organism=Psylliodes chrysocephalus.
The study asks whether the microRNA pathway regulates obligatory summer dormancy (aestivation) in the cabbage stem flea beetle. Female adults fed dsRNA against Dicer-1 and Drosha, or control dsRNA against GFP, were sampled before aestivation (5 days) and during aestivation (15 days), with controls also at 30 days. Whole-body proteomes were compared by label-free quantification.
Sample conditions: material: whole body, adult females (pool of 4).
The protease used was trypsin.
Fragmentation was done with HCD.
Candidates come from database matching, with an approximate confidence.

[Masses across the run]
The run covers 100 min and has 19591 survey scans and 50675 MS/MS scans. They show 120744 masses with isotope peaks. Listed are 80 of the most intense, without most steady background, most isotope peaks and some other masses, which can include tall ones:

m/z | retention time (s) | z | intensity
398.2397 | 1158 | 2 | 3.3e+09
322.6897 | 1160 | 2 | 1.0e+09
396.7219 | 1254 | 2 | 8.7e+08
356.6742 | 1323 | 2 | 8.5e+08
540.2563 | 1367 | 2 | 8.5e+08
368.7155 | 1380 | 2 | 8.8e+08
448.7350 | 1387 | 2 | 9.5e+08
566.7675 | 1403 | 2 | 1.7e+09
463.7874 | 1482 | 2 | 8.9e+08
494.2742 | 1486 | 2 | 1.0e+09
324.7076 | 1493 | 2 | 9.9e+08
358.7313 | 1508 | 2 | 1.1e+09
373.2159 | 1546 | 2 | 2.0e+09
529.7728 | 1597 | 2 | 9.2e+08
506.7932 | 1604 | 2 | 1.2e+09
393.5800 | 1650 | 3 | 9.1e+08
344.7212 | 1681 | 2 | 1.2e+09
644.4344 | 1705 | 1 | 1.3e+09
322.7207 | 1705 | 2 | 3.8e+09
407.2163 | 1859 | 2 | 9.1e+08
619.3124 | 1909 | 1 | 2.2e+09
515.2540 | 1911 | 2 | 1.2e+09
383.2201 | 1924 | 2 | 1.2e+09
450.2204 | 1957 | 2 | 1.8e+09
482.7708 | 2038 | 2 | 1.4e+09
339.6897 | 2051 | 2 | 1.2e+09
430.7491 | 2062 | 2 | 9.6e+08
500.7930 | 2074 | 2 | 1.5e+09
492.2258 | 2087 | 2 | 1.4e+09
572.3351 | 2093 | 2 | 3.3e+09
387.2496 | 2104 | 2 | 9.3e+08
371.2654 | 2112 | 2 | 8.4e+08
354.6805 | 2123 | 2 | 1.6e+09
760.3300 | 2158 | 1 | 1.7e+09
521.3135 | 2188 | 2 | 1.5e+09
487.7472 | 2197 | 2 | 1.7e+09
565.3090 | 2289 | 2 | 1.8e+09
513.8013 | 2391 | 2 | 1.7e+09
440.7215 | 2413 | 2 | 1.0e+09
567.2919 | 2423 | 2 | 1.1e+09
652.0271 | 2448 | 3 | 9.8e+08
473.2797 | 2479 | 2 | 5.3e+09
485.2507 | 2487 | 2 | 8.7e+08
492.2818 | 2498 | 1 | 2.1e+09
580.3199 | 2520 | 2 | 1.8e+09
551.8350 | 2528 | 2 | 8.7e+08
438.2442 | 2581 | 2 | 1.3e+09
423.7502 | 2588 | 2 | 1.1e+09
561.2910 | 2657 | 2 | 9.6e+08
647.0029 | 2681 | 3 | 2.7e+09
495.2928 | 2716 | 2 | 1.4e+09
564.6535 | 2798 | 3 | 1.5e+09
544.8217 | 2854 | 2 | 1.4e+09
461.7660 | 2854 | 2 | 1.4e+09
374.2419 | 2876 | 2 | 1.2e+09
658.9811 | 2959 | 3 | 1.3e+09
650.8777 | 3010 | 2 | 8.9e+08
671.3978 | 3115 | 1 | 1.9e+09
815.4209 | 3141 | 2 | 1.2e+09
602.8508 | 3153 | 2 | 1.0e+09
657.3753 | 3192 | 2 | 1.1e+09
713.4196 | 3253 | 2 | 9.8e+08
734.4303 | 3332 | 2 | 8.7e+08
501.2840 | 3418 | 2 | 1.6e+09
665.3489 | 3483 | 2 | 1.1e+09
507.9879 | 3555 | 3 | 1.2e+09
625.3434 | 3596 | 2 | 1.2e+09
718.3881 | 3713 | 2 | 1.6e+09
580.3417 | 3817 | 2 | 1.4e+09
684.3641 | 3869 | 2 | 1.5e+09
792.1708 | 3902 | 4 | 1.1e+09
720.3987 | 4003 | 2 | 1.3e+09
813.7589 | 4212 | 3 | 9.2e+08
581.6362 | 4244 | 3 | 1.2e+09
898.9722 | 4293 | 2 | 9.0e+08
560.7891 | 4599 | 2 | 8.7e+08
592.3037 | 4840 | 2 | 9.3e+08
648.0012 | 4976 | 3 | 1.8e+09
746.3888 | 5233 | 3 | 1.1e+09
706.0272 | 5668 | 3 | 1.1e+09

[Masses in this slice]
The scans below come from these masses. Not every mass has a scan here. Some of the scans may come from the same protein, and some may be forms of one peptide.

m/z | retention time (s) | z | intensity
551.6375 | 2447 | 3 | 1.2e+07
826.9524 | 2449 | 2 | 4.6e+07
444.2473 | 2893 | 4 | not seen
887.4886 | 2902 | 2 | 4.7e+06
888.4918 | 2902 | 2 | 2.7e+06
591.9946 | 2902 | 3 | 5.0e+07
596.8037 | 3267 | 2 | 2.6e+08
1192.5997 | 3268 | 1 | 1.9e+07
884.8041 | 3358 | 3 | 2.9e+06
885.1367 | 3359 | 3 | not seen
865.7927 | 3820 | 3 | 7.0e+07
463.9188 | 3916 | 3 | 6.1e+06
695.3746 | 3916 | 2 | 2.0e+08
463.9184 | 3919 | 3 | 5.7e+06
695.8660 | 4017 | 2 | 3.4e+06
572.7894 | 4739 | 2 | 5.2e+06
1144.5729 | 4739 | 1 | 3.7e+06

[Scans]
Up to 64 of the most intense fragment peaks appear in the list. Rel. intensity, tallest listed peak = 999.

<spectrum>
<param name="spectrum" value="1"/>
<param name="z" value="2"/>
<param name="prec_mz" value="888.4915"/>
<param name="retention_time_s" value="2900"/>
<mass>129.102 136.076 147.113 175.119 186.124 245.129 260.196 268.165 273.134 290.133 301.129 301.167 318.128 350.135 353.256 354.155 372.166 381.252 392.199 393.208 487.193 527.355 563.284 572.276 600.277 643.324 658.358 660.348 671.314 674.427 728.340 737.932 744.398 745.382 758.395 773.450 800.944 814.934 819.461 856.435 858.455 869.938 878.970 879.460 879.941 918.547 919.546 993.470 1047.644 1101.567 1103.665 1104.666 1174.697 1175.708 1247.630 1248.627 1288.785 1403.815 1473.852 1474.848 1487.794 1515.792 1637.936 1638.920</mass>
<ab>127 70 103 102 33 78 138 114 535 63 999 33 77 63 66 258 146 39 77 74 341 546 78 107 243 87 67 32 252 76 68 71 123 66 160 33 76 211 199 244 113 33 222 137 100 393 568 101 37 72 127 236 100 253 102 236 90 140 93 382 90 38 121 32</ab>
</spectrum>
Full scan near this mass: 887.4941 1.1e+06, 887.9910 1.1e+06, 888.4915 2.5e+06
Peak annotations:
147.113 → y1
260.196 → y2
527.355 → y5
674.427 → y6
918.547 → y8
1103.665 → y10
1174.697 → y11
1473.852 → y14
301.129 → b2
372.166 → b3
487.193 → b4
600.277 → b5
671.314 → b6
728.340 → b7
856.435 → b8
1247.630 → b11
129.102 → y1-H2O
354.155 → b3-H2O
273.134 → a2
643.324 → a6
878.970 → parent-NH3^2
186.124 → internal GK
245.129 → internal PF
268.165 → internal PGL
350.135 → internal YAD
381.252 → internal PGLI
392.199 → internal PFF
136.076 → Y immonium
919.546 → y8 13C
1104.666 → y10 13C
1175.708 → y11 13C
1248.627 → b11 13C
1474.848 → y14 13C
Peptide matches: {"HYADLAGKPFFPGLIK isolated at M+2": 0.99}
Protein: Nucleoside diphosphate kinase (PSYICH_LOCUS7384, A0A9P0CVI2)

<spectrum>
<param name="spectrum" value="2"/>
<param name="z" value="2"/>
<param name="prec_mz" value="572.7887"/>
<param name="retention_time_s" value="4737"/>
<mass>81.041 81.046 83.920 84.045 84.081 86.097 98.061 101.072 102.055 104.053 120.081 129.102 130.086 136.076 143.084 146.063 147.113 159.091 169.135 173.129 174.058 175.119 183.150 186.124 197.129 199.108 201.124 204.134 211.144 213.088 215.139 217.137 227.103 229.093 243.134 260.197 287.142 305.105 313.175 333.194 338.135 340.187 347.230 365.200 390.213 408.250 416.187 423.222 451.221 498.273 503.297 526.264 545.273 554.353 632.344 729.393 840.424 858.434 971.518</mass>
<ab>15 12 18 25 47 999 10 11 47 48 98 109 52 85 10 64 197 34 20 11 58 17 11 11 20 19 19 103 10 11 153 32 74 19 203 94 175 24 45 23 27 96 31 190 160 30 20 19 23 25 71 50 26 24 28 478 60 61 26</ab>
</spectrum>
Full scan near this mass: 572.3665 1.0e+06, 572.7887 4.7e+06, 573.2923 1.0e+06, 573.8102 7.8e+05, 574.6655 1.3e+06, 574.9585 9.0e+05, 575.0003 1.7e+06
Peak annotations:
147.113 → y1
204.134 → y2
390.213 → y3
503.297 → y4
632.344 → y5
729.393 → y6
365.200 → y6^2
858.434 → y7
971.518 → y8
174.058 → b1
287.142 → b2
416.187 → b3
129.102 → y1-H2O
130.086 → y1-NH3
186.124 → y2-H2O
840.424 → y7-H2O
146.063 → a1
199.108 → internal EP-CO
215.139 → internal IE-CO
227.103 → internal EP
243.134 → internal IE
340.187 → internal IEP
526.264 → internal PELW
84.045 → E-H2O immonium
84.081 → K-NH3 immonium
86.097 → L/I immonium
102.055 → E immonium
104.053 → M immonium
159.091 → W immonium
Peptide matches: {"[+42.0106]-MIEPELWGK": 0.99}
Protein: Methyltransferase type 12 domain-containing protein (PSYICH_LOCUS7905, A0A9P0GBM7)

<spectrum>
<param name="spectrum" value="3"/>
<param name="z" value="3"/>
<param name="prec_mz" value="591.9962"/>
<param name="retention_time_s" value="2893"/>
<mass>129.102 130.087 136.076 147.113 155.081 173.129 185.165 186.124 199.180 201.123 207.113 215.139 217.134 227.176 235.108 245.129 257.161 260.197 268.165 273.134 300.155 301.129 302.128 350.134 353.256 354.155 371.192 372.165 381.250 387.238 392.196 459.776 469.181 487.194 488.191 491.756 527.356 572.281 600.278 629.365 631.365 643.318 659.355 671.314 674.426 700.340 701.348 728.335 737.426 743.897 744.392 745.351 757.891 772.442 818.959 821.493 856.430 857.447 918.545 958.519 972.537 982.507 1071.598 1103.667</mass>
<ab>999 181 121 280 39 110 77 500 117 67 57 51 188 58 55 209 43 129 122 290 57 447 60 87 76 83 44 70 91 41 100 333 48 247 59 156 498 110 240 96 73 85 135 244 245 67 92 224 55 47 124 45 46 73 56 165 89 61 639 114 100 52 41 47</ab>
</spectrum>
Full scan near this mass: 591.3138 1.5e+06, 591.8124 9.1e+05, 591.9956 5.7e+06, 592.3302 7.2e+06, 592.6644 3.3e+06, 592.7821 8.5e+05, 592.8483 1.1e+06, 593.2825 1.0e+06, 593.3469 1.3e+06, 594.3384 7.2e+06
Peak annotations:
147.113 → y1
260.197 → y2
527.356 → y5
674.426 → y6
821.493 → y7
918.545 → y8
459.776 → y8^2
1103.667 → y10
737.426 → y14^2
818.959 → y15^2
301.129 → b2
372.165 → b3
487.194 → b4
600.278 → b5
671.314 → b6
728.335 → b7
856.430 → b8
701.348 → b13^2
757.891 → b14^2
129.102 → y1-H2O
130.087 → y1-NH3
354.155 → b3-H2O
469.181 → b4-H2O
273.134 → a2
572.281 → a5
643.318 → a6
700.340 → a7
155.081 → internal PG
186.124 → internal GK
207.113 → internal YA-CO
217.134 → internal PF-CO
235.108 → internal YA
245.129 → internal PF
257.161 → internal AGK
268.165 → internal PGL
300.155 → internal ADL
350.134 → internal YAD
371.192 → internal ADLA
381.250 → internal PGLI
392.196 → internal PFF
659.355 → internal PFFPGL
136.076 → Y immonium
Peptide matches: {"HYADLAGKPFFPGLIK": 0.99}
Protein: Nucleoside diphosphate kinase (PSYICH_LOCUS7384, A0A9P0CVI2)
Further peaks fit a co-eluting peptide: ILTIDPSNALK, charge 2, m/z 592.85; its peaks: b2 227.176, y6 629.365, y7 744.392, y9 958.519, y10 1071.598

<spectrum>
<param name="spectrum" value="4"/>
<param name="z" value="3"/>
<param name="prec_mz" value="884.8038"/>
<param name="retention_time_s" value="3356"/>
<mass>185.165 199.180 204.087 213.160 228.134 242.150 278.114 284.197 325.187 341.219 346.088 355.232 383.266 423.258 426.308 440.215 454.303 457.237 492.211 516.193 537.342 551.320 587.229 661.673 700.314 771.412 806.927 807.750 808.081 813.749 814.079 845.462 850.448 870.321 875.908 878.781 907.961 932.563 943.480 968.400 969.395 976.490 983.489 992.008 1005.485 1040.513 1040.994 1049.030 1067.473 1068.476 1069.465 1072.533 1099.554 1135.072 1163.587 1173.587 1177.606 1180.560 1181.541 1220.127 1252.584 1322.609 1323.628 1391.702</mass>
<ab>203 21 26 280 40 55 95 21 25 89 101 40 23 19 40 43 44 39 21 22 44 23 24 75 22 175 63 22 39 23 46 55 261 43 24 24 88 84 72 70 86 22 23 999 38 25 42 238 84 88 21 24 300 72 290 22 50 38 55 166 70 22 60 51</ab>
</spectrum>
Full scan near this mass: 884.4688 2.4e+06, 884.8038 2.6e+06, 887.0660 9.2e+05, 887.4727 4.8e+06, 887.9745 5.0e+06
Peak annotations:
845.462 → y7
771.412 → y14^2
806.927 → y15^2
850.448 → y16^2
907.961 → y17^2
943.480 → y18^2
992.008 → y19^2
1049.030 → y20^2
1099.554 → y21^2
1135.072 → y22^2
1163.587 → y23^2
1220.127 → y24^2
813.749 → y24^3
213.160 → b2
383.266 → b4
454.303 → b5
983.489 → y19-NH3^2
537.342 → b6-H2O
185.165 → a2
426.308 → a5
228.134 → internal QV
242.150 → internal IQ
284.197 → internal LLG
341.219 → internal IQV
355.232 → internal LLGA
814.079 → y24^3 13C
Peptide matches: {"VLLGATNPADSAPGTIRGDLC[+57.0215]IQVGR isolated at M+1": 0.99}
Protein: Nucleoside diphosphate kinase (PSYICH_LOCUS7384, A0A9P0CVI2)

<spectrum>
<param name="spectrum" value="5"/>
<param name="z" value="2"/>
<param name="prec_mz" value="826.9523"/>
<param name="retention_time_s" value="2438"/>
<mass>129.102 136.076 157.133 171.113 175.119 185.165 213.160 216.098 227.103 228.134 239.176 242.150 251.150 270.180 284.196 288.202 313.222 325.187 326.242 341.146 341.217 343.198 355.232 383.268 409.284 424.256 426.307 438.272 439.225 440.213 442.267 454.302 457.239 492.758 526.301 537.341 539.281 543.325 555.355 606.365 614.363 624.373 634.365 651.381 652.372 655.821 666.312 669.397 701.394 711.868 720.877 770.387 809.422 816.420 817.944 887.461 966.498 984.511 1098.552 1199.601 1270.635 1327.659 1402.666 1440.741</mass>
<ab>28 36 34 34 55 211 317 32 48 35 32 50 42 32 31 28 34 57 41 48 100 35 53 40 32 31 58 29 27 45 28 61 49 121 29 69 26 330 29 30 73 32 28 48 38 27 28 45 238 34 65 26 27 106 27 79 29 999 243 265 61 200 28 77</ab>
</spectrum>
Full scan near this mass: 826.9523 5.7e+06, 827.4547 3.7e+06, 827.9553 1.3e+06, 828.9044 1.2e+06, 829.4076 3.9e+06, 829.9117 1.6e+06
Peak annotations:
175.119 → y1
288.202 → y2
543.325 → y5
614.363 → y6
701.394 → y7
816.420 → y8
887.461 → y9
984.511 → y10
492.758 → y10^2
1098.552 → y11
1199.601 → y12
1270.635 → y13
1327.659 → y14
1440.741 → y15
720.877 → y15^2
213.160 → b2
326.242 → b3
383.268 → b4
454.302 → b5
555.355 → b6
669.397 → b7
526.301 → y5-NH3
966.498 → y10-H2O
655.821 → y14-NH3^2
711.868 → y15-H2O^2
537.341 → b6-H2O
651.381 → b7-H2O
652.372 → b7-NH3
185.165 → a2
426.307 → a5
817.944 → parent-H2O^2
171.113 → internal LG
216.098 → internal TN
242.150 → internal LGA
284.196 → internal LLG
343.198 → internal LGAT
355.232 → internal LLGA
Peptide matches: {"VLLGATNPADSAPGTIR": 0.99}
Protein: Nucleoside diphosphate kinase (PSYICH_LOCUS7384, A0A9P0CVI2)

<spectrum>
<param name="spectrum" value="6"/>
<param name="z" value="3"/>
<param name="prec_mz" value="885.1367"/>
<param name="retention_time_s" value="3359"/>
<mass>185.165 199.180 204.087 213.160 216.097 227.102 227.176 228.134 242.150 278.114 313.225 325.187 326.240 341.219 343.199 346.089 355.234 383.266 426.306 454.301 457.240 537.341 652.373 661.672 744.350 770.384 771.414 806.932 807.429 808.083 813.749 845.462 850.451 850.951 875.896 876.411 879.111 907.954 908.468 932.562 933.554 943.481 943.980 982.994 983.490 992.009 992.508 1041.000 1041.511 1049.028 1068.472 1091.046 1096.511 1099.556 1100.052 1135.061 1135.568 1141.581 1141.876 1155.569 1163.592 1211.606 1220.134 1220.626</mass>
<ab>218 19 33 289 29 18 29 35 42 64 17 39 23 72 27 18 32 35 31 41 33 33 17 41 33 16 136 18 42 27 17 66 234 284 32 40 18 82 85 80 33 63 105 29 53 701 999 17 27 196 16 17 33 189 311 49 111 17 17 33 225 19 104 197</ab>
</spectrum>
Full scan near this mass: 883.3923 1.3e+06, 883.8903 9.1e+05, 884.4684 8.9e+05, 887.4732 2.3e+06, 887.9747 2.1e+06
Peak annotations:
845.462 → y7
771.414 → y14^2
806.932 → y15^2
850.451 → y16^2
907.954 → y17^2
943.481 → y18^2
992.009 → y19^2
1049.028 → y20^2
1099.556 → y21^2
1135.061 → y22^2
1163.592 → y23^2
1220.134 → y24^2
813.749 → y24^3
213.160 → b2
326.240 → b3
383.266 → b4
454.301 → b5
982.994 → y19-H2O^2
983.490 → y19-NH3^2
1091.046 → y21-NH3^2
1211.606 → y24-NH3^2
537.341 → b6-H2O
652.373 → b7-NH3
185.165 → a2
426.306 → a5
199.180 → internal LL-CO
216.097 → internal TN
227.176 → internal LL
228.134 → internal QV
242.150 → internal IQ
341.219 → internal IQV
343.199 → internal LGAT
355.234 → internal LLGA
807.429 → y15^2 13C
850.951 → y16^2 13C
943.980 → y18^2 13C
992.508 → y19^2 13C
1100.052 → y21^2 13C
1135.568 → y22^2 13C
1220.626 → y24^2 13C
Peptide matches: {"VLLGATNPADSAPGTIRGDLC[+57.0215]IQVGR isolated at M+2": 0.90}
Protein: Nucleoside diphosphate kinase (PSYICH_LOCUS7384, A0A9P0CVI2)

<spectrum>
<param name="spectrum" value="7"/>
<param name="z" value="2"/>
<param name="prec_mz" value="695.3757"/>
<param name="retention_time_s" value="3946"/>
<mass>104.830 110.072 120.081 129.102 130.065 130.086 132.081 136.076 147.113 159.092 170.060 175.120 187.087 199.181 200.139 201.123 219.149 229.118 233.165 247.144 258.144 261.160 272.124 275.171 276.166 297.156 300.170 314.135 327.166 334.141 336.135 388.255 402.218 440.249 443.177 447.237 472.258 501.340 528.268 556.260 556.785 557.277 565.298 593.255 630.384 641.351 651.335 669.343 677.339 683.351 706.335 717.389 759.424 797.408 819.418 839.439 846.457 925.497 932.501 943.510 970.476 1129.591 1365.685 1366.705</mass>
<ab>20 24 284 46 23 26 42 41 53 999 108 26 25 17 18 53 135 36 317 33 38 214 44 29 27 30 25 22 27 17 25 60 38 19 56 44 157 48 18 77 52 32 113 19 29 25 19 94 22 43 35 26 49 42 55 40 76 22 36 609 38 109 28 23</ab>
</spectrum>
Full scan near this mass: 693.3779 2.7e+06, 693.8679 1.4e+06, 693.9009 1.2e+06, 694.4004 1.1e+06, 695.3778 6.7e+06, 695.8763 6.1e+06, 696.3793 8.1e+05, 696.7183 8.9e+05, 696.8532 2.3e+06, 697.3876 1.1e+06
Peak annotations:
147.113 → y1
275.171 → y2
388.255 → y3
501.340 → y4
630.384 → y5
759.424 → y6
846.457 → y7
943.510 → y8
472.258 → y8^2
1129.591 → y9
565.298 → y9^2
261.160 → b2
447.237 → b3
129.102 → y1-H2O
130.086 → y1-NH3
258.144 → y2-NH3
925.497 → y8-H2O
556.785 → y9-NH3^2
233.165 → a2
300.170 → internal LW
314.135 → internal PSE
443.177 → internal PSEE
556.260 → internal PSEEL
669.343 → internal PSEELL
120.081 → F immonium
159.092 → W immonium
Peptide matches: {"FLWPSEELLQK": 0.99}
Protein: Nucleoside diphosphate kinase (PSYICH_LOCUS7384, A0A9P0CVI2)

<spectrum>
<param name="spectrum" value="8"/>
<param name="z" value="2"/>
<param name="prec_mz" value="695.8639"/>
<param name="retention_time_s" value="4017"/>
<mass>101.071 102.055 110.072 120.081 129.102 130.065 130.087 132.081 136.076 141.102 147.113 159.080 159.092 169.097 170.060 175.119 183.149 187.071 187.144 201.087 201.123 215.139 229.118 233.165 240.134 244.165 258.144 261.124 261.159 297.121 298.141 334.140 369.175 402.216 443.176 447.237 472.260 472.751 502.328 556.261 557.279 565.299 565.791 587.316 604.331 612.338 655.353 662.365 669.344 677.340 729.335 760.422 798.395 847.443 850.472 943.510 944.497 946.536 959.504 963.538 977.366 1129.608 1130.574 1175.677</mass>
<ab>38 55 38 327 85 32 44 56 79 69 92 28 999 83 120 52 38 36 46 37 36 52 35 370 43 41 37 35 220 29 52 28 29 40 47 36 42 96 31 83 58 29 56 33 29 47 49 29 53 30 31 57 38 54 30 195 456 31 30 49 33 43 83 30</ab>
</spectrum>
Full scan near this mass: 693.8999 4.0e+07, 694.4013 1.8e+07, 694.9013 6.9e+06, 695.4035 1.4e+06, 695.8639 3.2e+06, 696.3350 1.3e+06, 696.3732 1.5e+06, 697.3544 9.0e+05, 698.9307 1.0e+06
Compared with scan 7, this peptide measures about 0.98 Da heavier. Recurring here: scan 7's b2, b3 and y1. Shifted by that mass, divided by the ion's charge: scan 7's y4 to 502.328, y7 to 847.443, y8 to 944.497, y8^2 to 472.751, y9 to 1130.574.
Peak annotations:
147.113 → y1
502.328 → y4
847.443 → y7
944.497 → y8
472.751 → y8^2
1130.574 → y9
565.791 → y9^2
261.159 → b2
447.237 → b3
129.102 → y1-H2O
130.087 → y1-NH3
258.144 → y2-H2O
557.279 → y9-NH3^2
233.165 → a2
443.176 → internal PSEE
556.261 → internal PSEEL
669.344 → internal PSEELL
102.055 → E immonium
120.081 → F immonium
159.092 → W immonium
Peptide matches: {"FLWPSEELLQ[+0.9840]K": 0.98}
Protein: Nucleoside diphosphate kinase (PSYICH_LOCUS7384, A0A9P0CVI2)

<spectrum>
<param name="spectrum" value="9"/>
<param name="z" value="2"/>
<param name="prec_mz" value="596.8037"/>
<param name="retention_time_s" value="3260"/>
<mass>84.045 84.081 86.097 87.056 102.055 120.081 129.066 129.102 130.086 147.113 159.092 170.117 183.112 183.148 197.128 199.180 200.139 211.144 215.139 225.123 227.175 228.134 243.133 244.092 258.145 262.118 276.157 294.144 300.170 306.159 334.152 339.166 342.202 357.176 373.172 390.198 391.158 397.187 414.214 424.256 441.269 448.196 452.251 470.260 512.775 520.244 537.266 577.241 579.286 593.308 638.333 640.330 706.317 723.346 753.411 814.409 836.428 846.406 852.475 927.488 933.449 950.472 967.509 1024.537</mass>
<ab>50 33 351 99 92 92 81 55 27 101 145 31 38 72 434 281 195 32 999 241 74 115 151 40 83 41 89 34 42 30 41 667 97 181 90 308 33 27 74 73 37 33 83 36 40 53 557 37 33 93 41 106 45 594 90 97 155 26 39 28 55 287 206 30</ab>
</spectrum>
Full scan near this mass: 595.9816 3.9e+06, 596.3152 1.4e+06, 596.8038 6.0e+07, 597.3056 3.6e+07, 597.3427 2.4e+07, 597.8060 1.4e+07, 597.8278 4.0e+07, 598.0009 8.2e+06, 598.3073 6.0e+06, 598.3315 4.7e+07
Peak annotations:
147.113 → y1
276.157 → y2
390.198 → y3
537.266 → y4
723.346 → y5
836.428 → y6
950.472 → y7
243.133 → b2
357.176 → b3
470.260 → b4
129.102 → y1-H2O
130.086 → y1-NH3
258.145 → y2-H2O
373.172 → y3-NH3
520.244 → y4-NH3
706.317 → y5-NH3
933.449 → y7-NH3
225.123 → b2-H2O
339.166 → b3-H2O
452.251 → b4-H2O
638.333 → b5-H2O
102.055 → a1
215.139 → a2
200.139 → internal IN-CO
228.134 → internal IN
244.092 → internal NE
262.118 → internal FN
300.170 → internal LW
306.159 → internal WF-CO
334.152 → internal WF
391.158 → internal FNE
414.214 → internal NLW
448.196 → internal WFN
577.241 → internal WFNE
84.045 → E-H2O immonium
84.081 → K-NH3 immonium
86.097 → L/I immonium
87.056 → N immonium
120.081 → F immonium
159.092 → W immonium
Peptide matches: {"EINLWFNEK": 0.99}
Protein: Nucleoside diphosphate kinase (PSYICH_LOCUS7384, A0A9P0CVI2)
Further peaks fit a co-eluting peptide: LIDVLGTTSFK, charge 2, m/z 597.34; its peaks: b2 227.175, b3 342.202, b4 441.269, y6 640.330, y7 753.411, y9 967.509

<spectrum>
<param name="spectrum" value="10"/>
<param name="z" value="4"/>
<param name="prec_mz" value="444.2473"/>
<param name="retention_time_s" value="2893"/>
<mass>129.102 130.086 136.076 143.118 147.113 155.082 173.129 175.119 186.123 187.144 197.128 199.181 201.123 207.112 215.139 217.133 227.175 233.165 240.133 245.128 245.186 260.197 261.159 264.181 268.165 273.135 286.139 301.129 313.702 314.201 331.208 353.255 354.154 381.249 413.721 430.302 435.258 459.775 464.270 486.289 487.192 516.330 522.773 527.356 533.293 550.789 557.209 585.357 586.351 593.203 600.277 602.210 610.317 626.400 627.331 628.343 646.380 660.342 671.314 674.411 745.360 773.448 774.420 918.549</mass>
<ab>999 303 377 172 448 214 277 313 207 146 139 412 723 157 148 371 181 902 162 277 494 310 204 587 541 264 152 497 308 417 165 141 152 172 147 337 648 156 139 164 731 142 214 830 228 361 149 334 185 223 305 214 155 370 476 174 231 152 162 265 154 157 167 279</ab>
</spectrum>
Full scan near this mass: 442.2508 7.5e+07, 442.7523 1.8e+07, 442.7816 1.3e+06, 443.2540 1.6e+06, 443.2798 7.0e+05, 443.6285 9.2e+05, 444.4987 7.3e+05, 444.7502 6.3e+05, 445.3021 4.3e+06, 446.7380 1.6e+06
Same neutral mass as scan 3, at another charge and at about the same time. Recurring here: that scan's b4, b5, b6, y1, y2, y5, y8 and y8^2.
Peak annotations:
147.113 → y1
260.197 → y2
187.144 → y3^2
430.302 → y4
527.356 → y5
264.181 → y5^2
918.549 → y8
459.775 → y8^2
301.129 → b2
487.192 → b4
600.277 → b5
671.314 → b6
129.102 → y1-H2O
130.086 → y1-NH3
354.154 → b3-H2O
273.135 → a2
268.165 → internal PGL
381.249 → internal PGLI
136.076 → Y immonium
Peptide matches: {"HYADLAGKPFFPGLIK": 0.99}
Protein: Nucleoside diphosphate kinase (PSYICH_LOCUS7384, A0A9P0CVI2)

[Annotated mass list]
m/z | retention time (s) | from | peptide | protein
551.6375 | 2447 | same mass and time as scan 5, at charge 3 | VLLGATNPADSAPGTIR | Nucleoside diphosphate kinase (A0A9P0CVI2)
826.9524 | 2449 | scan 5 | VLLGATNPADSAPGTIR | Nucleoside diphosphate kinase (A0A9P0CVI2)
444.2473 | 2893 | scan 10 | HYADLAGKPFFPGLIK | Nucleoside diphosphate kinase (A0A9P0CVI2)
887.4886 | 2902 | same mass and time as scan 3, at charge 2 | HYADLAGKPFFPGLIK | Nucleoside diphosphate kinase (A0A9P0CVI2)
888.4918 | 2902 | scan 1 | HYADLAGKPFFPGLIK isolated at M+2 | Nucleoside diphosphate kinase (A0A9P0CVI2)
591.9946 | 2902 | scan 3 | HYADLAGKPFFPGLIK | Nucleoside diphosphate kinase (A0A9P0CVI2)
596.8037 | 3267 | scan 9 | EINLWFNEK | Nucleoside diphosphate kinase (A0A9P0CVI2)
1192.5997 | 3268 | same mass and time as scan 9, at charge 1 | EINLWFNEK | Nucleoside diphosphate kinase (A0A9P0CVI2)
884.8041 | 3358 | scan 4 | VLLGATNPADSAPGTIRGDLC[+57.0215]IQVGR isolated at M+1 | Nucleoside diphosphate kinase (A0A9P0CVI2)
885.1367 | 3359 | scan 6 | VLLGATNPADSAPGTIRGDLC[+57.0215]IQVGR isolated at M+2 | Nucleoside diphosphate kinase (A0A9P0CVI2)
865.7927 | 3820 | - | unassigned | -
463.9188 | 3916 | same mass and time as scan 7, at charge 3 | FLWPSEELLQK | Nucleoside diphosphate kinase (A0A9P0CVI2)
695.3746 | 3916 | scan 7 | FLWPSEELLQK | Nucleoside diphosphate kinase (A0A9P0CVI2)
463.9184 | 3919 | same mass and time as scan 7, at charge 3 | FLWPSEELLQK | Nucleoside diphosphate kinase (A0A9P0CVI2)
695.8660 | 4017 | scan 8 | FLWPSEELLQ[+0.9840]K | Nucleoside diphosphate kinase (A0A9P0CVI2)
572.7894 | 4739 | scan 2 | [+42.0106]-MIEPELWGK | Methyltransferase type 12 domain-containing protein (A0A9P0GBM7)
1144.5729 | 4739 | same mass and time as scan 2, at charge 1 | [+42.0106]-MIEPELWGK | Methyltransferase type 12 domain-containing protein (A0A9P0GBM7)

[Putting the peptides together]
- Scans 1, 3, 4, 5, 6, 7, 8, 9 and 10: 5 peptides of Nucleoside diphosphate kinase (PSYICH_LOCUS7384, A0A9P0CVI2). These scans cover residues 99-125, 148-173 and 188-196 of its 212 residues.